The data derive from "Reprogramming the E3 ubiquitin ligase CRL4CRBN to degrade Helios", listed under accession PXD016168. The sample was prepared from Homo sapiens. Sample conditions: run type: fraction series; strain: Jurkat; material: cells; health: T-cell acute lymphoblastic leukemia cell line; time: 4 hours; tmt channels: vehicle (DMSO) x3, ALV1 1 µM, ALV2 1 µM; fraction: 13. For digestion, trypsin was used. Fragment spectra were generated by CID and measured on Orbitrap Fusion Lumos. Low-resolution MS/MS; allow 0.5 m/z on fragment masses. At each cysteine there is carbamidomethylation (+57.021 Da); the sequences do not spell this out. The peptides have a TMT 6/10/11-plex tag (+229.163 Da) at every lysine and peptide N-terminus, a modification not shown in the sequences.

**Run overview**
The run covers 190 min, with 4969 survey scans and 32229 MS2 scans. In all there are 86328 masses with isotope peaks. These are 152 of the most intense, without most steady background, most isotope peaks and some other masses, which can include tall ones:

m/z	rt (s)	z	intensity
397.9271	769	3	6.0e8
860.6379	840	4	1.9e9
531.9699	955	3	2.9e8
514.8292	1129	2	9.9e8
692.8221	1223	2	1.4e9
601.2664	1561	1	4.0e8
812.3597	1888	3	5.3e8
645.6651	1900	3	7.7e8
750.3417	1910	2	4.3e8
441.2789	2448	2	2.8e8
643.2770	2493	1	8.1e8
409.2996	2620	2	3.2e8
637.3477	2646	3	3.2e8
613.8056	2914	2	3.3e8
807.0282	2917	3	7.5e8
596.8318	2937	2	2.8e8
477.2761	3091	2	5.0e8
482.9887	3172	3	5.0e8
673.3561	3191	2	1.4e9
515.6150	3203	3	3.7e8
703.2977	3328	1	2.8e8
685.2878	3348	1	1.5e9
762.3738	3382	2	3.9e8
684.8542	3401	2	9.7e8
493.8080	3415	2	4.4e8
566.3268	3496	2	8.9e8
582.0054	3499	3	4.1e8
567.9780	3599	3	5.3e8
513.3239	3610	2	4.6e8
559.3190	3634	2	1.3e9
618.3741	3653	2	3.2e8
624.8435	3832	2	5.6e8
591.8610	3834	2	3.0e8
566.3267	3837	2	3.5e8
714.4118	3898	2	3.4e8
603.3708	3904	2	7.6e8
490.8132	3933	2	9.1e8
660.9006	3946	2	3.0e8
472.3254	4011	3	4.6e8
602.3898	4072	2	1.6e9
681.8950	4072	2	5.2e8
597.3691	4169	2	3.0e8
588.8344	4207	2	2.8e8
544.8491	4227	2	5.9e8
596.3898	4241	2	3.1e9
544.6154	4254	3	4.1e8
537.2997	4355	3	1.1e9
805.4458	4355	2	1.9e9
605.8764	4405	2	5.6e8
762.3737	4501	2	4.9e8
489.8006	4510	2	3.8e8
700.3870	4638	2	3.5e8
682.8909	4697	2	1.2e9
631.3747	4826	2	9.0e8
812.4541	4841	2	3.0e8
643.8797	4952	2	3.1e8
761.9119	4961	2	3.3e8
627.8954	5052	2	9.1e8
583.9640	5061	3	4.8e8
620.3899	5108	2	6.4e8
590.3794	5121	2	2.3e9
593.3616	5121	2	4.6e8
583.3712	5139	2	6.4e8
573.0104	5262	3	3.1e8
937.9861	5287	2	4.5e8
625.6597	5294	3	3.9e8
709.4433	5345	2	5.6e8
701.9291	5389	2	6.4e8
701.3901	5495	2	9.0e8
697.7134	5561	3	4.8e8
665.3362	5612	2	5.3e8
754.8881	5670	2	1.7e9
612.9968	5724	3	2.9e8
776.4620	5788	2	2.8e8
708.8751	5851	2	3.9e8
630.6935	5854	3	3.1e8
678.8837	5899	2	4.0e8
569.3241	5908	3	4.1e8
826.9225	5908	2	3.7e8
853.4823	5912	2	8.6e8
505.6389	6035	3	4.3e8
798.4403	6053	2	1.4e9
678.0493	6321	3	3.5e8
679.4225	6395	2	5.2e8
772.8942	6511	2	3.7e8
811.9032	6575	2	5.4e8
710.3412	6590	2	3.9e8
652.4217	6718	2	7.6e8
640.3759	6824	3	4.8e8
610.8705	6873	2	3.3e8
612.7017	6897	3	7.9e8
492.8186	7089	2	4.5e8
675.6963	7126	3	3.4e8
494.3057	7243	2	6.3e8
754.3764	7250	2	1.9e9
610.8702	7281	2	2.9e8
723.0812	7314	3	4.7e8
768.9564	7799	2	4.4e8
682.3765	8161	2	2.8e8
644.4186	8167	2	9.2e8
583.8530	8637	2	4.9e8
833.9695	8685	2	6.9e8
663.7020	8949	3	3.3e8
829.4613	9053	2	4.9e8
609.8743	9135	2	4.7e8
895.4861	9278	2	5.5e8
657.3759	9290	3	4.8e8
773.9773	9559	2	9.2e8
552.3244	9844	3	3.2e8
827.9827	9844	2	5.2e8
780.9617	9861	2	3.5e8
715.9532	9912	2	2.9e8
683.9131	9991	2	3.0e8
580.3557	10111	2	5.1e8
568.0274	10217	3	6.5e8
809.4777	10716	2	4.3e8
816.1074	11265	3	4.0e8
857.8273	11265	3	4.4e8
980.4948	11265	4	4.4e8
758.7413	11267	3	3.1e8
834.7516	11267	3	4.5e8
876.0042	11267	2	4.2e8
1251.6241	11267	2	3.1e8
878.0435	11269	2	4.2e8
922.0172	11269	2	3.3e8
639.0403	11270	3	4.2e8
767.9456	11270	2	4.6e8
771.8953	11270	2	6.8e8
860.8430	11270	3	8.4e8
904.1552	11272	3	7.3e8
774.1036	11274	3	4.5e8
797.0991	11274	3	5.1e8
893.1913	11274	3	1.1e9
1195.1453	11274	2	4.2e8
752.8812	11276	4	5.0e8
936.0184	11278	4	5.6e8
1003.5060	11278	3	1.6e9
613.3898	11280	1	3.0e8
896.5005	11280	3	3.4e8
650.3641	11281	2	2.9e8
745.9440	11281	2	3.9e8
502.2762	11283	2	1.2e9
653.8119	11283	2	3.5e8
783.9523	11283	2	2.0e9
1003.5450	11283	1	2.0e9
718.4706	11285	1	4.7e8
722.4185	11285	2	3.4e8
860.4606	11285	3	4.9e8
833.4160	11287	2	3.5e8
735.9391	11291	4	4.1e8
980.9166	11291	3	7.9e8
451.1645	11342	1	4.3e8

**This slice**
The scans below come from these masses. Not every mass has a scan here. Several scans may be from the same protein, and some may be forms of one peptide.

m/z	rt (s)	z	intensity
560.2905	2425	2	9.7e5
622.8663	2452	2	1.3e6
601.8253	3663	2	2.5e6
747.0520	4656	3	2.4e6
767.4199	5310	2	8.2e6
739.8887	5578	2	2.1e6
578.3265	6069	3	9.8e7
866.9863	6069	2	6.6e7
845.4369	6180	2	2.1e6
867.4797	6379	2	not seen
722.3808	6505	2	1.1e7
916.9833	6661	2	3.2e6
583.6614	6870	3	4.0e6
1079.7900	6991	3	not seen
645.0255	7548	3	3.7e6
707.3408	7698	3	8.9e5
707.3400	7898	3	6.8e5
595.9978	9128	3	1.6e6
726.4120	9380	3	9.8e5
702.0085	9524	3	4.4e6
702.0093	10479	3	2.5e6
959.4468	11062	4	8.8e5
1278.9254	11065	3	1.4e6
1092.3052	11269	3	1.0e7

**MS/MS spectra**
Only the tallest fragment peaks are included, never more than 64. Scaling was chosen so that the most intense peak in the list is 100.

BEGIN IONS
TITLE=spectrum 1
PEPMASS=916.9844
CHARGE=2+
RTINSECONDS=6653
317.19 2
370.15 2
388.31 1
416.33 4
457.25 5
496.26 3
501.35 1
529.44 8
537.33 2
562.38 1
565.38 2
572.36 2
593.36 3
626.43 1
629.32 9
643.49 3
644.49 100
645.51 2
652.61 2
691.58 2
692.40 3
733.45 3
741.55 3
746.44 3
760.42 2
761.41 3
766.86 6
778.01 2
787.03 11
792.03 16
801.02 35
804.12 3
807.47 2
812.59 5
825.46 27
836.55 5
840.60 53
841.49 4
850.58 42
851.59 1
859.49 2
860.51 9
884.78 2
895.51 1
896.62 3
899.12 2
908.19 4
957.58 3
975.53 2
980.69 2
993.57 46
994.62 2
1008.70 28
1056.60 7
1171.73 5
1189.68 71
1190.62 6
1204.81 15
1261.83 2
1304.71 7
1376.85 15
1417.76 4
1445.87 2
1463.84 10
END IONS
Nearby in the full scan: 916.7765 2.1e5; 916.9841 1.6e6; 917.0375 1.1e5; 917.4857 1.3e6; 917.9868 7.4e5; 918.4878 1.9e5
Top hit: SVIDPVPAPVGDSHVD
Posterior probability: 0.99
Other contenders: nothing close
Protein: Serine/threonine-protein kinase PAK 2 (PAK2, Q13177)
Ion assignments: y4 at 457.25 | y5 at 572.36 | y6 at 629.32 | y8 at 825.46 | y9 at 896.62 | y10 at 993.57 | y12 at 1189.68 | y13 at 1304.71 | y14 at 1417.76 | b2 at 416.33 | b3 at 529.44 | b4 at 644.49 | b5 at 741.55 | b6 at 840.60 | b8 at 1008.70 | b10 at 1204.81 | b11 at 1261.83 | b12 at 1376.85 | b13 at 1463.84 | b14^2 at 801.02 | b15^2 at 850.58 | y8-18 at 807.47 | y10-18 at 975.53 | y12-18 at 1171.73 | b4-18 at 626.43 | b13-18 at 1445.87 | b14-18^2 at 792.03 | a2 at 388.31 | a6 at 812.59 | a8 at 980.69 | precursor-18^2 at 908.19 | b4 isotope at 645.51 | b6 isotope at 841.49 | y10 isotope at 994.62 | y12 isotope at 1190.62

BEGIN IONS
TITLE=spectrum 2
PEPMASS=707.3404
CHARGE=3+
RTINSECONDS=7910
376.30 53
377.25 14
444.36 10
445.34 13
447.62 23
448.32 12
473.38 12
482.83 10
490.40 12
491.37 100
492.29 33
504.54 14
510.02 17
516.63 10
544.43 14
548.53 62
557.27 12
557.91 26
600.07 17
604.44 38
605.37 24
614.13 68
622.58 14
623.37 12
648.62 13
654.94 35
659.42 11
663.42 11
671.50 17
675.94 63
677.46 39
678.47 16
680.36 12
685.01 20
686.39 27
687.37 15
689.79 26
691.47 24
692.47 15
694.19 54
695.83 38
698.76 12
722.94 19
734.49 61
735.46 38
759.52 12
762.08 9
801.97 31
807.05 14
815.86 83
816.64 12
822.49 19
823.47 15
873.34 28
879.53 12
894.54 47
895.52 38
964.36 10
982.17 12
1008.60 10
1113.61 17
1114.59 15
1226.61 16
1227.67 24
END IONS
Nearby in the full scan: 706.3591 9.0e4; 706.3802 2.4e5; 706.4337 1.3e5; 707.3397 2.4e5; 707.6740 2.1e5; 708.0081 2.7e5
Top hit: GM(+15.99)GLSM(+15.99)GSMICGWDK
Posterior probability: 0.80
Other contenders: GM(+15.99)GLSMGSM(+15.99)ICGWDK [0.20]
The peaks do not settle the modification site.
Protein: Proteasome subunit beta type-8 (PSMB8, P28062)
Ion assignments for the leading candidate: y1 at 376.30 | y3 at 677.46 | y4 at 734.49 | y5 at 894.54 | y6^2 at 504.54 | b4 at 604.44 | b5 at 691.47 | b7^2 at 448.32 | b9 at 1113.61 | b9^2 at 557.27 | b10 at 1226.61 | b10^2 at 614.13 | b11^2 at 694.19 | y3-18 at 659.42 | b8-18^2 at 482.83 | b9-18^2 at 548.53 | b11-18^2 at 685.01 | a5 at 663.42 | y2-18 or b3-18 at 473.38 | y2 or b3 at 491.37 | y1 isotope at 377.25 | y3 isotope at 678.47 | b9 isotope at 1114.59

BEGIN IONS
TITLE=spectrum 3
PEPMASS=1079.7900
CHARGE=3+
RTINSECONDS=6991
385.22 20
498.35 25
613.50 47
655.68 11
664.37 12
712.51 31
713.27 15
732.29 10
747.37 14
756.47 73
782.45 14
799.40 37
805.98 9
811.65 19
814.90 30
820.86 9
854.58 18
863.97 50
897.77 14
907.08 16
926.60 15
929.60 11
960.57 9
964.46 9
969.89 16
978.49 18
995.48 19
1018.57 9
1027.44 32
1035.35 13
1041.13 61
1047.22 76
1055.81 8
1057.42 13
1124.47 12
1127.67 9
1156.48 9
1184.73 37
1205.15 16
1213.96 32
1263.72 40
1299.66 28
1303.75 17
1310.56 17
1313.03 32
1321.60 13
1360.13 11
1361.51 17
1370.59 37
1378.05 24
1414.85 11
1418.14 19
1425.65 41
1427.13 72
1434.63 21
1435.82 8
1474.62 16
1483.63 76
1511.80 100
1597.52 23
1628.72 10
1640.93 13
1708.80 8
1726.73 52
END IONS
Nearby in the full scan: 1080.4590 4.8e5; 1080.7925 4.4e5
Top hit: HSTS(+79.97)GTDEGEDGDEPDDGSNDVVDLLPR
Posterior probability: 0.40
Other contenders: HS(+79.97)TSGTDEGEDGDEPDDGSNDVVDLLPR [0.40]; HST(+79.97)SGTDEGEDGDEPDDGSNDVVDLLPR [0.10]; HSTSGT(+79.97)DEGEDGDEPDDGSNDVVDLLPR [0.05]
The peaks do not settle the modification site.
Protein: Cytoskeleton-associated protein 5 (CKAP5, Q14008)
Ion assignments for the leading candidate: y3 at 385.22 | y4 at 498.35 | y5 at 613.50 | y6 at 712.51 | y7 at 811.65 | y8 at 926.60 | y10 at 1127.67 | y11 at 1184.73 | y12 at 1299.66 | y13 at 1414.85 | y14 at 1511.80 | y14^2 at 756.47 | y15 at 1640.93 | y15^2 at 820.86 | y17^2 at 907.08 | y18^2 at 964.46 | y20^2 at 1057.42 | b7 at 995.48 | b8 at 1124.47 | b10 at 1310.56 | b10^2 at 655.68 | b11 at 1425.65 | b13 at 1597.52 | b13^2 at 799.40 | b14 at 1726.73 | b14^2 at 863.97 | b16^2 at 969.89 | b17^2 at 1027.44 | b18^2 at 1055.81 | b20^2 at 1156.48 | b21^2 at 1213.96 | b22^2 at 1263.72 | b23^2 at 1313.03 | b24^2 at 1370.59 | b25^2 at 1427.13 | b26^2 at 1483.63 | b6-98 at 782.45 | b11-98^2 at 664.37 | b14-98 at 1628.72 | b14-98^2 at 814.90 | b17-18^2 at 1018.57 | b21-18^2 at 1205.15 | b24-98^2 at 1321.60 | b25-98^2 at 1378.05 | b25-18^2 at 1418.14 | b26-98^2 at 1434.63 | b26-18^2 at 1474.62 | precursor-98^3 at 1047.22

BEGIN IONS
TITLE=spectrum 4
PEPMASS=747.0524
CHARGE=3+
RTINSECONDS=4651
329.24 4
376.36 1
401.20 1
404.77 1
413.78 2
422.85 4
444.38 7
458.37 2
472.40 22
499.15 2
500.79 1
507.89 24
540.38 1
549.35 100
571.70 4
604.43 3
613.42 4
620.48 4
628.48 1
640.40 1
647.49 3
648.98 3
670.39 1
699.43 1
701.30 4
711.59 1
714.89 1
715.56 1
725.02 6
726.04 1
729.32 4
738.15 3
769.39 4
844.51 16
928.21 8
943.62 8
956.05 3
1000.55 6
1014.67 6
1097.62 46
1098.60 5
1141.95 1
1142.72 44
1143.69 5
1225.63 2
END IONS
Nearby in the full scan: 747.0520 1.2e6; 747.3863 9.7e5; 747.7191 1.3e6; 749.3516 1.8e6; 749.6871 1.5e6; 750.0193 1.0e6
Top hit: TLPSTDVAQPPSDSDAVGPR
Posterior probability: 0.99
Other contenders: nothing close
Protein: Zinc finger protein 276 (ZNF276, Q8N554)
Ion assignments: y3 at 329.24 | y7 at 701.30 | y10 at 1000.55 | y11 at 1097.62 | y11^2 at 549.35 | y12 at 1225.63 | y12^2 at 613.42 | y13^2 at 648.98 | b2 at 444.38 | b4 at 628.48 | b6 at 844.51 | b7 at 943.62 | b7^2 at 472.40 | b8 at 1014.67 | b8^2 at 507.89 | b9 at 1142.72 | b10^2 at 620.48 | b17^2 at 956.05 | y12-18^2 at 604.43 | y11 isotope at 1098.60 | b9 isotope at 1143.69

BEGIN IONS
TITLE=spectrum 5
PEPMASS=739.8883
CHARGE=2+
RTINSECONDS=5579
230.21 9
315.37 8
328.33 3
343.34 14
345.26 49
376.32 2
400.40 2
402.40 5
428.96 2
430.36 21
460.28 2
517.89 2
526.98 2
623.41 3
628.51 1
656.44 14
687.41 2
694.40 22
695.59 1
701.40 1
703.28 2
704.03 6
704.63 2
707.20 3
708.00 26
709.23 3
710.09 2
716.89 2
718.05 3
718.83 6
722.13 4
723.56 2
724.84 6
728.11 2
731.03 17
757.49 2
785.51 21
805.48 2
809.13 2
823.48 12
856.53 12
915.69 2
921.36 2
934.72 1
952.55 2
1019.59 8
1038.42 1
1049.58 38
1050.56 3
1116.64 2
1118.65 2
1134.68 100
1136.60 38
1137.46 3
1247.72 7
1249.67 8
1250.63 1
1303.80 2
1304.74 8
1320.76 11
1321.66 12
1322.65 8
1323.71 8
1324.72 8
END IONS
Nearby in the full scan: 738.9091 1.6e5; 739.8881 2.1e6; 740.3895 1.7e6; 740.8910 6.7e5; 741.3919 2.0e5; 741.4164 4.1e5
Top hit: LSPEEAYDLGR
Posterior probability: 0.99
Other contenders: nothing close
Protein: Proteasome subunit beta type-8 (PSMB8, P28062)
Ion assignments: y3 at 345.26 | y4 at 460.28 | y5 at 623.41 | y6 at 694.40 | y7 at 823.48 | y9 at 1049.58 | y10 at 1136.60 | b1 at 343.34 | b2 at 430.36 | b4 at 656.44 | b5 at 785.51 | b6 at 856.53 | b7 at 1019.59 | b8 at 1134.68 | b9 at 1247.72 | b10 at 1304.74 | y3-17 at 328.33 | y10-18 at 1118.65 | b8-18 at 1116.64 | a1 at 315.37 | a2 at 402.40 | precursor-18^2 at 731.03 | y6 isotope at 695.59 | y9 isotope at 1050.56 | y10 isotope at 1137.46

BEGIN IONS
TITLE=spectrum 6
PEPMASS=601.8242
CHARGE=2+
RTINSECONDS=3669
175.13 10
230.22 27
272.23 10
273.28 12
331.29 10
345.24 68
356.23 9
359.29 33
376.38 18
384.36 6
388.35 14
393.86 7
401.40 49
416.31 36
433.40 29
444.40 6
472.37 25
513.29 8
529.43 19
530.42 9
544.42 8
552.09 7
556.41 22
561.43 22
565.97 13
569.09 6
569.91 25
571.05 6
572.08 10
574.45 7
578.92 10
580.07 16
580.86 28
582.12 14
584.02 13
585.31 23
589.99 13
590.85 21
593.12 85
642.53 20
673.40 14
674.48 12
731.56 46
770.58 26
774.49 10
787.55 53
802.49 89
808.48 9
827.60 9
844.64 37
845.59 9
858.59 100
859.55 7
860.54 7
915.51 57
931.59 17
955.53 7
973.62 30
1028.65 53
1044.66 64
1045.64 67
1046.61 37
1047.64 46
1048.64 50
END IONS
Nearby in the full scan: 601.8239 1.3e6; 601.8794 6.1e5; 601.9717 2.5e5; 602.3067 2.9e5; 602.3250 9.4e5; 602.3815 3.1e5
Top hit: DAPCELLR
Posterior probability: 0.99
Other contenders: nothing close
Protein: Erythroid differentiation-related factor 1 (EDRF1, Q3B7T1)
Ion assignments: y1 at 175.13 | y3 at 401.40 | y4 at 530.42 | y6 at 787.55 | y7 at 858.59 | b1 at 345.24 | b2 at 416.31 | b3 at 513.29 | b4 at 673.40 | b5 at 802.49 | b6 at 915.51 | b7 at 1028.65 | y3-17 at 384.36 | a2 at 388.35 | a5 at 774.49 | precursor-18^2 at 593.12 | y7 isotope at 859.55

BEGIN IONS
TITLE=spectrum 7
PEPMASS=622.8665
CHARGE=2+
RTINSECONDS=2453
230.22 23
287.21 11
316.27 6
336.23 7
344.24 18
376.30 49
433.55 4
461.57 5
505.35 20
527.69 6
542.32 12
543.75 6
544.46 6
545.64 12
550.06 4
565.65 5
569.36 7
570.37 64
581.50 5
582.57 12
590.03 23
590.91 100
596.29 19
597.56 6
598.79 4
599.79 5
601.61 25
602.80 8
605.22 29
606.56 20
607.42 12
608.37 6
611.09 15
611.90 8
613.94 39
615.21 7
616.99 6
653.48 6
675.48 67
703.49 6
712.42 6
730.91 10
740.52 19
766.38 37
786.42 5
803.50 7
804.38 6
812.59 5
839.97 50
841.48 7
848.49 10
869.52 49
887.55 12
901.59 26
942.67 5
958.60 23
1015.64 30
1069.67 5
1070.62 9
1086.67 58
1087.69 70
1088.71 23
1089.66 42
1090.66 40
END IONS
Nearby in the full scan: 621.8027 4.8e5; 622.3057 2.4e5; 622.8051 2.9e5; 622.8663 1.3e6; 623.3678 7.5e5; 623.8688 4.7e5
Top hit: GGPEGLEK
Posterior probability: 0.99
Other contenders: nothing close
Protein: Erythroid differentiation-related factor 1 (EDRF1, Q3B7T1)
Ion assignments: y1 at 376.30 | y2 at 505.35 | y4 at 675.48 | y6 at 901.59 | y7 at 958.60 | b1 at 287.21 | b2 at 344.24 | b4 at 570.37 | b6 at 740.52 | b7 at 869.52 | y5-18 at 786.42 | a2 at 316.27 | a4 at 542.32 | a7 at 841.48 | precursor-18^2 at 613.94

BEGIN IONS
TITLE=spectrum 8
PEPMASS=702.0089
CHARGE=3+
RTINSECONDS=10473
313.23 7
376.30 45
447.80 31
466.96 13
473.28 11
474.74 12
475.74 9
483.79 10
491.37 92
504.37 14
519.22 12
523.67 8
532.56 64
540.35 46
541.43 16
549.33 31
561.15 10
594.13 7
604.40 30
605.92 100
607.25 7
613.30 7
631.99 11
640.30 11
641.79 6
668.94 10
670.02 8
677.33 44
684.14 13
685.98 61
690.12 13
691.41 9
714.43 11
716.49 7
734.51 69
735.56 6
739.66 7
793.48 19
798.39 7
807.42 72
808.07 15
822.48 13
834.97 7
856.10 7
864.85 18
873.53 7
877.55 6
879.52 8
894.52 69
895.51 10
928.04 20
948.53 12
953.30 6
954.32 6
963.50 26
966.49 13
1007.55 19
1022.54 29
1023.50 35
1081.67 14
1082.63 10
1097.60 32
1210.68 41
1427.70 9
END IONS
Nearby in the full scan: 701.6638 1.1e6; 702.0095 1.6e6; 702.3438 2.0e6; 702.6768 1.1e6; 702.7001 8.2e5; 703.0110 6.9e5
Top hit: GM(+15.99)GLSMGSMICGWDK
Posterior probability: 0.90
Other contenders: GMGLSM(+15.99)GSMICGWDK [0.10]
The peaks do not settle the modification site.
Protein: Proteasome subunit beta type-8 (PSMB8, P28062)
Ion assignments for the leading candidate: y1 at 376.30 | y2 at 491.37 | y3 at 677.33 | y4 at 734.51 | y5 at 894.52 | y5^2 at 447.80 | y6 at 1007.55 | y6^2 at 504.37 | y8^2 at 613.30 | y9^2 at 641.79 | b4 at 604.40 | b5 at 691.41 | b6 at 822.48 | b7 at 879.52 | b8 at 966.49 | b8^2 at 483.79 | b9 at 1097.60 | b9^2 at 549.33 | b10 at 1210.68 | b10^2 at 605.92 | b11^2 at 685.98 | b12 at 1427.70 | b12^2 at 714.43 | b14^2 at 864.85 | y4-18 at 716.49 | y5-17 at 877.55 | b8-18 at 948.53 | b8-18^2 at 474.74 | b9-18^2 at 540.35 | b14-18^2 at 856.10 | b3-18 or y2-18 at 473.28 | y12^2 or b13^2 at 807.42 | y4 isotope at 735.56 | y5 isotope at 895.51

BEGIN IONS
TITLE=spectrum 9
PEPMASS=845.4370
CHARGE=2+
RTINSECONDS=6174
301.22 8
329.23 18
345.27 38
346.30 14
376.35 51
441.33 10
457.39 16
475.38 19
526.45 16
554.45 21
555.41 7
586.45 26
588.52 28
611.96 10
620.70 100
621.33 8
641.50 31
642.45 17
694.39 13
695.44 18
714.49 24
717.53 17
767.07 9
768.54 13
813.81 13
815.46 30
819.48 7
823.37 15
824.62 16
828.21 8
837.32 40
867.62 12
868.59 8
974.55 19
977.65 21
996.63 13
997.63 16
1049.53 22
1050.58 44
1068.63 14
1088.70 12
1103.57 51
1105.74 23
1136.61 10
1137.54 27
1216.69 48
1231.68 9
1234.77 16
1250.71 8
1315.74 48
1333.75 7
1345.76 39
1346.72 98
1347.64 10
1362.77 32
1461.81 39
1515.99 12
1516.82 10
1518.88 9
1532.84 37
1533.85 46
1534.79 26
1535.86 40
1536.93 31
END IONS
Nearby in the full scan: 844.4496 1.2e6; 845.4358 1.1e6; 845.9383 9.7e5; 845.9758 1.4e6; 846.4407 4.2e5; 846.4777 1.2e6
Against scan 5, the neutral mass is about 211.10 Da heavier. Recurring here: scan 5's y3, y6, y7, y9 and y10. Moved by the same mass: scan 5's b1 to 554.45 (b3 here), b2 to 641.50 (b4 here), b4 to 867.62 (b6 here), b5 to 996.63 (b7 here), b8 to 1345.76 (b10 here).
Top hit: PNLSPEEAYDLGR
Posterior probability: 0.99
Other contenders: nothing close
Protein: Proteasome subunit beta type-8 (PSMB8, P28062)
Ion assignments: y3 at 345.27 | y6 at 694.39 | y7 at 823.37 | y9 at 1049.53 | y10 at 1136.61 | b2 at 441.33 | b3 at 554.45 | b4 at 641.50 | b6 at 867.62 | b7 at 996.63 | b10 at 1345.76 | b12 at 1515.99 | y11-18 at 1231.68 | b8-17 at 1050.58 | a3 at 526.45 | precursor-17^2 at 837.32 | b3 isotope at 555.41 | b4 isotope at 642.45 | b6 isotope at 868.59 | b12 isotope at 1516.82

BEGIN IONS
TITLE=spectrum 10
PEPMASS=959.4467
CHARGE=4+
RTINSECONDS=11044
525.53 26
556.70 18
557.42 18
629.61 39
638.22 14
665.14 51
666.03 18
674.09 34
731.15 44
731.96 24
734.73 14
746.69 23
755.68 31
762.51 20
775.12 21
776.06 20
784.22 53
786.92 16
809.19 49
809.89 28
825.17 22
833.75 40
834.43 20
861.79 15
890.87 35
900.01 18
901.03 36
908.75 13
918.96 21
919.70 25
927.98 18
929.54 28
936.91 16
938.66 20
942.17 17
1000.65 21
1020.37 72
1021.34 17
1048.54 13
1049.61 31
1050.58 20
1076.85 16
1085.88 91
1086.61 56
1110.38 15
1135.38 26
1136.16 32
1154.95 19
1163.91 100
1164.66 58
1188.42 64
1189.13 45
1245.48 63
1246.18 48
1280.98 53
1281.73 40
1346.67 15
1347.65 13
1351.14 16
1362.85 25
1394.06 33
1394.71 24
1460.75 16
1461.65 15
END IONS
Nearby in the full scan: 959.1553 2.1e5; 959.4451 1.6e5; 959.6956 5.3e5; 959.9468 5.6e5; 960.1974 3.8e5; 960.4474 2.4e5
Top hit: MFSTGSGNTYAYGVMDSGYRPNLSPEEAYDLGR
Posterior probability: 0.90
Other contenders: nothing close
Protein: Proteasome subunit beta type-8 (PSMB8, P28062)
Ion assignments: y9 at 1049.61 | y9^2 at 525.53 | y13 at 1460.75 | y13^2 at 731.15 | y14^2 at 809.19 | y16^2 at 918.96 | y18^2 at 1020.37 | y19^2 at 1085.88 | y20^2 at 1135.38 | y21^2 at 1163.91 | y22^2 at 1245.48 | y23^2 at 1280.98 | y24^3 at 908.75 | b11 at 1346.67 | b20^2 at 1188.42 | b24^2 at 1394.06 | y9 isotope at 1050.58 | b11 isotope at 1347.65 | y13 isotope at 1461.65

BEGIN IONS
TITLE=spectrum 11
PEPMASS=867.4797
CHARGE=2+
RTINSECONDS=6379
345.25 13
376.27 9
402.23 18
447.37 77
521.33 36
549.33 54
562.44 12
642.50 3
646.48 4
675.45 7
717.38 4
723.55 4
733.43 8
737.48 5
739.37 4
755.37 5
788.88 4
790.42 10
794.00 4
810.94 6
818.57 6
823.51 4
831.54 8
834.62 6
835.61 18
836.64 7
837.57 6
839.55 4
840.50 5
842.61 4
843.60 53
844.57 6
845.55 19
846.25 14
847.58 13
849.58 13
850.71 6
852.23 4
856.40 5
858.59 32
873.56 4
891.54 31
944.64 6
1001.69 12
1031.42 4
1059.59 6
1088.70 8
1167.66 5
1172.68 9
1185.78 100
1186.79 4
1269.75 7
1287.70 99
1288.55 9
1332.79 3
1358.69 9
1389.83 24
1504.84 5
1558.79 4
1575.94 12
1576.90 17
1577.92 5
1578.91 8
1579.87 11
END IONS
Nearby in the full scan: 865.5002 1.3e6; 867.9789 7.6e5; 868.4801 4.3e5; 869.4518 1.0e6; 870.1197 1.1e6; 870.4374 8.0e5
Top hit: DGFPSGTPALN(+0.98)AK
Posterior probability: 0.99
Other contenders: nothing close
Protein: Serine/threonine-protein kinase PAK 2 (PAK2, Q13177)
Ion assignments: y1 at 376.27 | y2 at 447.37 | y3 at 562.44 | y4 at 675.45 | y6 at 843.60 | y7 at 944.64 | y8 at 1001.69 | y9 at 1088.70 | y10 at 1185.78 | y11 at 1332.79 | y12 at 1389.83 | b1 at 345.25 | b2 at 402.23 | b3 at 549.33 | b4 at 646.48 | b5 at 733.43 | b6 at 790.42 | b7 at 891.54 | b9 at 1059.59 | b10 at 1172.68 | b11 at 1287.70 | b12 at 1358.69 | y10-18 at 1167.66 | b7-18 at 873.56 | b11-18 at 1269.75 | a3 at 521.33 | precursor-18^2 at 858.59 | y6 isotope at 844.57 | y10 isotope at 1186.79 | b11 isotope at 1288.55

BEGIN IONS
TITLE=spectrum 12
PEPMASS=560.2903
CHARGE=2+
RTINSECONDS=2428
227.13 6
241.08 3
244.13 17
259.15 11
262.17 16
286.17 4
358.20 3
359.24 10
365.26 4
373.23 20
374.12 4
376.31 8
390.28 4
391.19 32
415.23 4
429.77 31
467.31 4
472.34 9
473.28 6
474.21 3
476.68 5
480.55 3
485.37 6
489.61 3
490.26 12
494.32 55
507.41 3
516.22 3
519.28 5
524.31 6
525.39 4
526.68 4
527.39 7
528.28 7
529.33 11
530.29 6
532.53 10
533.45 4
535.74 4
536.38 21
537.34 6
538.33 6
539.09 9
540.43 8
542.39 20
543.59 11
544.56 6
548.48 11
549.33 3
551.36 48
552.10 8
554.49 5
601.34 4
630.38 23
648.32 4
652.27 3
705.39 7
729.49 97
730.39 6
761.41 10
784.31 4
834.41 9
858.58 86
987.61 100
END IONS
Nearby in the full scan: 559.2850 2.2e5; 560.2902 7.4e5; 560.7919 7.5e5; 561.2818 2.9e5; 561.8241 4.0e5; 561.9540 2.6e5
Top hit: ELGTVEEN
Posterior probability: 0.99
Other contenders: nothing close
Protein: Raftlin (RFTN1, Q14699)
Ion assignments: y2 at 262.17 | y3 at 391.19 | y4 at 490.26 | y6 at 648.32 | y7 at 761.41 | b1 at 359.24 | b2 at 472.34 | b3 at 529.33 | b4 at 630.38 | b5 at 729.49 | b6 at 858.58 | b7 at 987.61 | y2-18 at 244.13 | y3-18 at 373.23 | precursor-18^2 at 551.36 | b5 isotope at 730.39

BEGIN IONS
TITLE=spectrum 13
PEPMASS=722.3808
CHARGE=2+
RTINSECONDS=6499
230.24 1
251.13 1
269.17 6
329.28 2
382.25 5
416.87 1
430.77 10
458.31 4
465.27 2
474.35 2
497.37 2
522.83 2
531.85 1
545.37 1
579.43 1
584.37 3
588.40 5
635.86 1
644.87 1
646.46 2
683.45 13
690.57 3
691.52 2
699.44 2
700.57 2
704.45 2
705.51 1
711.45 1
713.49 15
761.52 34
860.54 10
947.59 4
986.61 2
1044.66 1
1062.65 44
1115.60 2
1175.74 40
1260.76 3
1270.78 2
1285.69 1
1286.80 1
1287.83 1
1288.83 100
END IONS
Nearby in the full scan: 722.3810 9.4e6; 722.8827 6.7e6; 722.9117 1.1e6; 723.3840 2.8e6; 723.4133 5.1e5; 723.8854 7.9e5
Top hit: VESTDVSDLLH
Posterior probability: 0.99
Other contenders: nothing close
Protein: Proteasome subunit beta type-8 (PSMB8, P28062)
Ion assignments: y2 at 269.17 | y3 at 382.25 | y4 at 497.37 | y5 at 584.37 | y6 at 683.45 | y9 at 986.61 | y10 at 1115.60 | b1 at 329.28 | b2 at 458.31 | b3 at 545.37 | b4 at 646.46 | b5 at 761.52 | b6 at 860.54 | b7 at 947.59 | b8 at 1062.65 | b9 at 1175.74 | b10 at 1288.83 | b10-18 at 1270.78 | a10 at 1260.76 | precursor-18^2 at 713.49

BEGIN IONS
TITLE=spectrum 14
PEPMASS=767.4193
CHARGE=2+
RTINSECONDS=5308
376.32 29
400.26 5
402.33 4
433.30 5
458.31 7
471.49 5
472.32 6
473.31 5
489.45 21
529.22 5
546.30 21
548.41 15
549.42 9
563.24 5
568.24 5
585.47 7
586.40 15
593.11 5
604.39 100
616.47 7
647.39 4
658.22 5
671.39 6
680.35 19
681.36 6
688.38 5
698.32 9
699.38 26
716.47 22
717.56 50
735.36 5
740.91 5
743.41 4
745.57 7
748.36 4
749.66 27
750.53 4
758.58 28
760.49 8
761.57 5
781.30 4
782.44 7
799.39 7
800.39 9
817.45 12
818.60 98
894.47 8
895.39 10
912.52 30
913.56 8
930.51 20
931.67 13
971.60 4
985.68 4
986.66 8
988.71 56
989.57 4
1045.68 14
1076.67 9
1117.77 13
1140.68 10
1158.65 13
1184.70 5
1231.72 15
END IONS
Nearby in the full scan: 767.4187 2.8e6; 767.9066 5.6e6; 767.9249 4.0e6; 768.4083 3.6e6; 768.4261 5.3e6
Top hit: no peptide assigned

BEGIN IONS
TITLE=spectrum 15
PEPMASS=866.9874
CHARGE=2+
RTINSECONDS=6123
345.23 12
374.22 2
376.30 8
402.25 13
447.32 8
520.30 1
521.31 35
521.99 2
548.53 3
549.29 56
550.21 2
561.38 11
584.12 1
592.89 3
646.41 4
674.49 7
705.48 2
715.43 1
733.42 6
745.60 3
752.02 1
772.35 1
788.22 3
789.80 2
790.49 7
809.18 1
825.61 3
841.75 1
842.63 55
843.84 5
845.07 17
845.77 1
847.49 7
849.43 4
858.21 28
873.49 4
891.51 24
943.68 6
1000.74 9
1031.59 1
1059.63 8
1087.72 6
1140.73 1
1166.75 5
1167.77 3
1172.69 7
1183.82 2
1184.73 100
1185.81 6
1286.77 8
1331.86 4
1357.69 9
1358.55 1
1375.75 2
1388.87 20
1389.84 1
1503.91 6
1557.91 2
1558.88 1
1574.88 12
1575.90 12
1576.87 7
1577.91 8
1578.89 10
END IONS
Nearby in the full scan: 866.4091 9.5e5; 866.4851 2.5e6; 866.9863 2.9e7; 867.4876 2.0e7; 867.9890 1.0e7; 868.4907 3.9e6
Against scan 11, this peptide measures about 0.98 Da lighter. Shared peaks include scan 11's b4, b5, b6, b7, b9, b10, y1 and y2.
Top hit: DGFPSGTPALNAK
Posterior probability: 0.99
Other contenders: nothing close
Protein: Serine/threonine-protein kinase PAK 2 (PAK2, Q13177)
Ion assignments: y1 at 376.30 | y2 at 447.32 | y3 at 561.38 | y4 at 674.49 | y5 at 745.60 | y6 at 842.63 | y7 at 943.68 | y8 at 1000.74 | y9 at 1087.72 | y10 at 1184.73 | y10^2 at 592.89 | y11 at 1331.86 | y12 at 1388.87 | b1 at 345.23 | b2 at 402.25 | b3 at 549.29 | b4 at 646.41 | b5 at 733.42 | b6 at 790.49 | b7 at 891.51 | b9 at 1059.63 | b10 at 1172.69 | b11 at 1286.77 | b12 at 1357.69 | y6-17 at 825.61 | y10-18 at 1166.75 | b5-18 at 715.43 | b7-18 at 873.49 | a3 at 521.31 | a5 at 705.48 | precursor-18^2 at 858.21 | b3 isotope at 550.21 | y10 isotope at 1185.81 | b12 isotope at 1358.55 | y12 isotope at 1389.84

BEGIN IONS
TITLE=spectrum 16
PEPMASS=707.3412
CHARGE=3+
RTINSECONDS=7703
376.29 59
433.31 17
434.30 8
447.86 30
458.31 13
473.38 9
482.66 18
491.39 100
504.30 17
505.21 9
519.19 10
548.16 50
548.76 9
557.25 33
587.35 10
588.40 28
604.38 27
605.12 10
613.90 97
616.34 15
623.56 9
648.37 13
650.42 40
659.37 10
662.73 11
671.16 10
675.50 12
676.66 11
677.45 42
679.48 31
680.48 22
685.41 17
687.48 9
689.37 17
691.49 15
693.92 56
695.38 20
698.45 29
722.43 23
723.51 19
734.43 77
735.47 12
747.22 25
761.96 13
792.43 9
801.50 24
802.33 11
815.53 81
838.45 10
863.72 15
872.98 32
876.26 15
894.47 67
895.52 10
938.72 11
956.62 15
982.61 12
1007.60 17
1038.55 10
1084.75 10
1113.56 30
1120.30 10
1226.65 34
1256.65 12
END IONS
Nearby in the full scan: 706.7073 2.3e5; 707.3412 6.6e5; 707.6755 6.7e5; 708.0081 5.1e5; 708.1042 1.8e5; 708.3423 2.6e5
Relative to scan 8, the neutral mass is about 16.00 Da heavier. Recurring here: that scan's b5, y1, y2, y3, y4, y5, y6 and y6^2. Shifted by that mass, divided by the ion's charge: scan 8's b6 to 838.45, b8 to 982.61, b9 to 1113.56, b9^2 to 557.25, b10 to 1226.65.
Top hit: GM(+15.99)GLSM(+15.99)GSMICGWDK
Posterior probability: 0.95
Other contenders: nothing close
Protein: Proteasome subunit beta type-8 (PSMB8, P28062)
Ion assignments: y1 at 376.29 | y2 at 491.39 | y3 at 677.45 | y4 at 734.43 | y5 at 894.47 | y6 at 1007.60 | y6^2 at 504.30 | b4 at 604.38 | b5 at 691.49 | b6 at 838.45 | b8 at 982.61 | b9 at 1113.56 | b9^2 at 557.25 | b10 at 1226.65 | b11^2 at 693.92 | b12^2 at 722.43 | b14^2 at 872.98 | y2-18 or b3-18 at 473.38 | b13^2 or y12^2 at 815.53 | y4 isotope at 735.47

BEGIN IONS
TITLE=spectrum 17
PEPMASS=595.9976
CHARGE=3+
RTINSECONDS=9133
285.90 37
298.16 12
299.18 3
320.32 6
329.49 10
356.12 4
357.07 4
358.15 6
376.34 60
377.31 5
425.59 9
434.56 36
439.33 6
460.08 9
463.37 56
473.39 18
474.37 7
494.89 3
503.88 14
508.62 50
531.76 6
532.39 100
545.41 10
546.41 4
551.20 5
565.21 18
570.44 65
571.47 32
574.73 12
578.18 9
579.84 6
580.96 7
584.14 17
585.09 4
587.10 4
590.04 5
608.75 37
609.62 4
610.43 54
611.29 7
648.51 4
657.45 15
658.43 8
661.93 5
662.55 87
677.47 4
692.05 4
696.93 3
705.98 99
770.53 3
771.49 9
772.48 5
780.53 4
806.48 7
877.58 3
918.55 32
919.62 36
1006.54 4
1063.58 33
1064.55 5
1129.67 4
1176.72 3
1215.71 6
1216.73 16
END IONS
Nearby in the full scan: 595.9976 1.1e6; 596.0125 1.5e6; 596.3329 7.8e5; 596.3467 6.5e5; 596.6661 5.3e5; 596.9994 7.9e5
Top hit: GYNIEAEGLFSK
Posterior probability: 0.99
Other contenders: nothing close
Protein: AFG1-like ATPase (AFG1L, Q8WV93)
Ion assignments: y1 at 376.34 | y2 at 463.37 | y3 at 610.43 | y5 at 780.53 | b4 at 677.47 | b5 at 806.48 | b6 at 877.58 | b6^2 at 439.33 | b7 at 1006.54 | b7^2 at 503.88 | b8 at 1063.58 | b8^2 at 532.39 | b9 at 1176.72 | b10^2 at 662.55 | b11^2 at 705.98 | b11-18^2 at 696.93 | y1 isotope at 377.31 | y3 isotope at 611.29 | b8 isotope at 1064.55

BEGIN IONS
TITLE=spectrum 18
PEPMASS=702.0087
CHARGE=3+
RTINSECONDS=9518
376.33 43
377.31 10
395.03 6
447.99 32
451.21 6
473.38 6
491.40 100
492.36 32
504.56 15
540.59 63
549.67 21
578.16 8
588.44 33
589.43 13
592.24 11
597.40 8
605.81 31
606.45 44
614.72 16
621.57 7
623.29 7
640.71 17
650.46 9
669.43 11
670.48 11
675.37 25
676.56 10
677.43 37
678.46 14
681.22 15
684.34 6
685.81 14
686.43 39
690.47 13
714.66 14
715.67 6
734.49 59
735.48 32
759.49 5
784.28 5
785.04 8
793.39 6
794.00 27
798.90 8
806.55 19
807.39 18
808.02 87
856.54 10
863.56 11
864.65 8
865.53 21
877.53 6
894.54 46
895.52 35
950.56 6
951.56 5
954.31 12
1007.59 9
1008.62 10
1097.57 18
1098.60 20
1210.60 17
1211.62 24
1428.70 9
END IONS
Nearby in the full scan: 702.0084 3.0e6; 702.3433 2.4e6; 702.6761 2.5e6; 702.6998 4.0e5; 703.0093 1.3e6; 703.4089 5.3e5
Same precursor as scan 8, but 16 min earlier. A modification may sit on another residue here, which would move the fragments between the two sites. Shared peaks include scan 8's y1, y2, y3, y4, y5, y5^2, y6 and y6^2.
Top hit: GMGLSMGSM(+15.99)ICGWDK
Posterior probability: 0.98
Other contenders: nothing close
Protein: Proteasome subunit beta type-8 (PSMB8, P28062)
Ion assignments: y1 at 376.33 | y2 at 491.40 | y3 at 677.43 | y4 at 734.49 | y5 at 894.54 | y5^2 at 447.99 | y6 at 1007.59 | y6^2 at 504.56 | y7^2 at 578.16 | y8^2 at 621.57 | b4 at 588.44 | b5 at 675.37 | b7 at 863.56 | b8 at 950.56 | b9 at 1097.57 | b9^2 at 549.67 | b10 at 1210.60 | b10^2 at 605.81 | b11^2 at 685.81 | b12^2 at 714.66 | y2-18 at 473.38 | y5-17 at 877.53 | b9-18^2 at 540.59 | b6 or y12-18^2 at 806.55 | y1 isotope at 377.31 | y2 isotope at 492.36 | b4 isotope at 589.43 | b5 isotope at 676.56 | y3 isotope at 678.46 | y4 isotope at 735.48

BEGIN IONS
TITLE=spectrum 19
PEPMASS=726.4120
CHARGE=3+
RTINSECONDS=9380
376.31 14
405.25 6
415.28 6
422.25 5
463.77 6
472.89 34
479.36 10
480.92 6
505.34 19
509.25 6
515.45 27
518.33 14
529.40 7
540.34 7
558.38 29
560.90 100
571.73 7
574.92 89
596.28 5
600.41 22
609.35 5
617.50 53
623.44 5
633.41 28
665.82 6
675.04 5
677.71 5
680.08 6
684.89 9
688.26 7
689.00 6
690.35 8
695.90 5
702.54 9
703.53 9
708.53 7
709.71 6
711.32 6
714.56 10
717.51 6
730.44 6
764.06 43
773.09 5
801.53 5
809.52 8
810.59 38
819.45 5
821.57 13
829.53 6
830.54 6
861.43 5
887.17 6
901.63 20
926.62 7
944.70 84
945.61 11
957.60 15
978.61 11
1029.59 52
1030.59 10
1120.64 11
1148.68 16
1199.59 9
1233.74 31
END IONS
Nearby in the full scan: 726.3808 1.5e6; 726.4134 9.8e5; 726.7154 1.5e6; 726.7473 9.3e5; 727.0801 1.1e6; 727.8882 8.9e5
Top hit: QN(+0.98)GTVVQYLPTLQEK
Posterior probability: 0.90
Other contenders: nothing close
Protein: Nuclear pore complex protein Nup214 (NUP214, P35658)
Ion assignments: y1 at 376.31 | y2 at 505.34 | y3 at 633.41 | y6 at 944.70 | y6^2 at 472.89 | y7^2 at 529.40 | y9^2 at 675.04 | b5 at 730.44 | b7 at 957.60 | b7^2 at 479.36 | b8 at 1120.64 | b8^2 at 560.90 | b9 at 1233.74 | b9^2 at 617.50 | b12^2 at 773.09 | y6-18 at 926.62 | b12-18^2 at 764.06 | a5 at 702.54 | a6 at 801.53 | b14^2 or y14-18^2 at 901.63 | y6 isotope at 945.61

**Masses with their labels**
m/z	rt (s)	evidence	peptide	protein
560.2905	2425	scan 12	ELGTVEEN	RFTN1
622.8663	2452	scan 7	GGPEGLEK	EDRF1
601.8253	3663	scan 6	DAPCELLR	EDRF1
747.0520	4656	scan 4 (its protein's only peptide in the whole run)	TLPSTDVAQPPSDSDAVGPR	ZNF276 (rests on one peptide)
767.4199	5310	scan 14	unknown	-
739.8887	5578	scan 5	LSPEEAYDLGR	PSMB8
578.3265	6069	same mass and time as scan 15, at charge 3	DGFPSGTPALNAK	PAK2
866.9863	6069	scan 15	DGFPSGTPALNAK	PAK2
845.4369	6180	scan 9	PNLSPEEAYDLGR	PSMB8
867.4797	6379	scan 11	DGFPSGTPALN(+0.98)AK	PAK2
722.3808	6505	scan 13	VESTDVSDLLH	PSMB8
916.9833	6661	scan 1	SVIDPVPAPVGDSHVD	PAK2
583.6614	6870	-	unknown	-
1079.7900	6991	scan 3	HSTS(+79.97)GTDEGEDGDEPDDGSNDVVDLLPR (site uncertain)	CKAP5
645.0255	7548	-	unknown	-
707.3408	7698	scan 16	GM(+15.99)GLSM(+15.99)GSMICGWDK	PSMB8
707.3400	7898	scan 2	GM(+15.99)GLSM(+15.99)GSMICGWDK (site uncertain)	PSMB8
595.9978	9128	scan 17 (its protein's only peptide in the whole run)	GYNIEAEGLFSK	AFG1L (rests on one peptide)
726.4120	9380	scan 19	QN(+0.98)GTVVQYLPTLQEK	NUP214
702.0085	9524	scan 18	GMGLSMGSM(+15.99)ICGWDK	PSMB8
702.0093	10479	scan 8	GM(+15.99)GLSMGSMICGWDK (site uncertain)	PSMB8
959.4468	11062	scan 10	MFSTGSGNTYAYGVMDSGYRPNLSPEEAYDLGR	PSMB8
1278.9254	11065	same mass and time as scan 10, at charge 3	MFSTGSGNTYAYGVMDSGYRPNLSPEEAYDLGR	PSMB8
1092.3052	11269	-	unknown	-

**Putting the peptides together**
- Scans 1, 11 and 15: 2 peptides of Serine/threonine-protein kinase PAK 2 (PAK2, Q13177). These scans cover residues 148-160 and 197-212 of its 524 residues.
- Scans 2, 5, 8, 9, 10, 13, 16 and 18: 5 peptides of Proteasome subunit beta type-8 (PSMB8, P28062). These scans cover residues 164-178, 197-229 and 259-269 of its 276 residues.
- Scans 6 and 7: 2 peptides of Erythroid differentiation-related factor 1 (EDRF1, Q3B7T1). These scans cover residues 645-652 and 1071-1078 of its 1238 residues.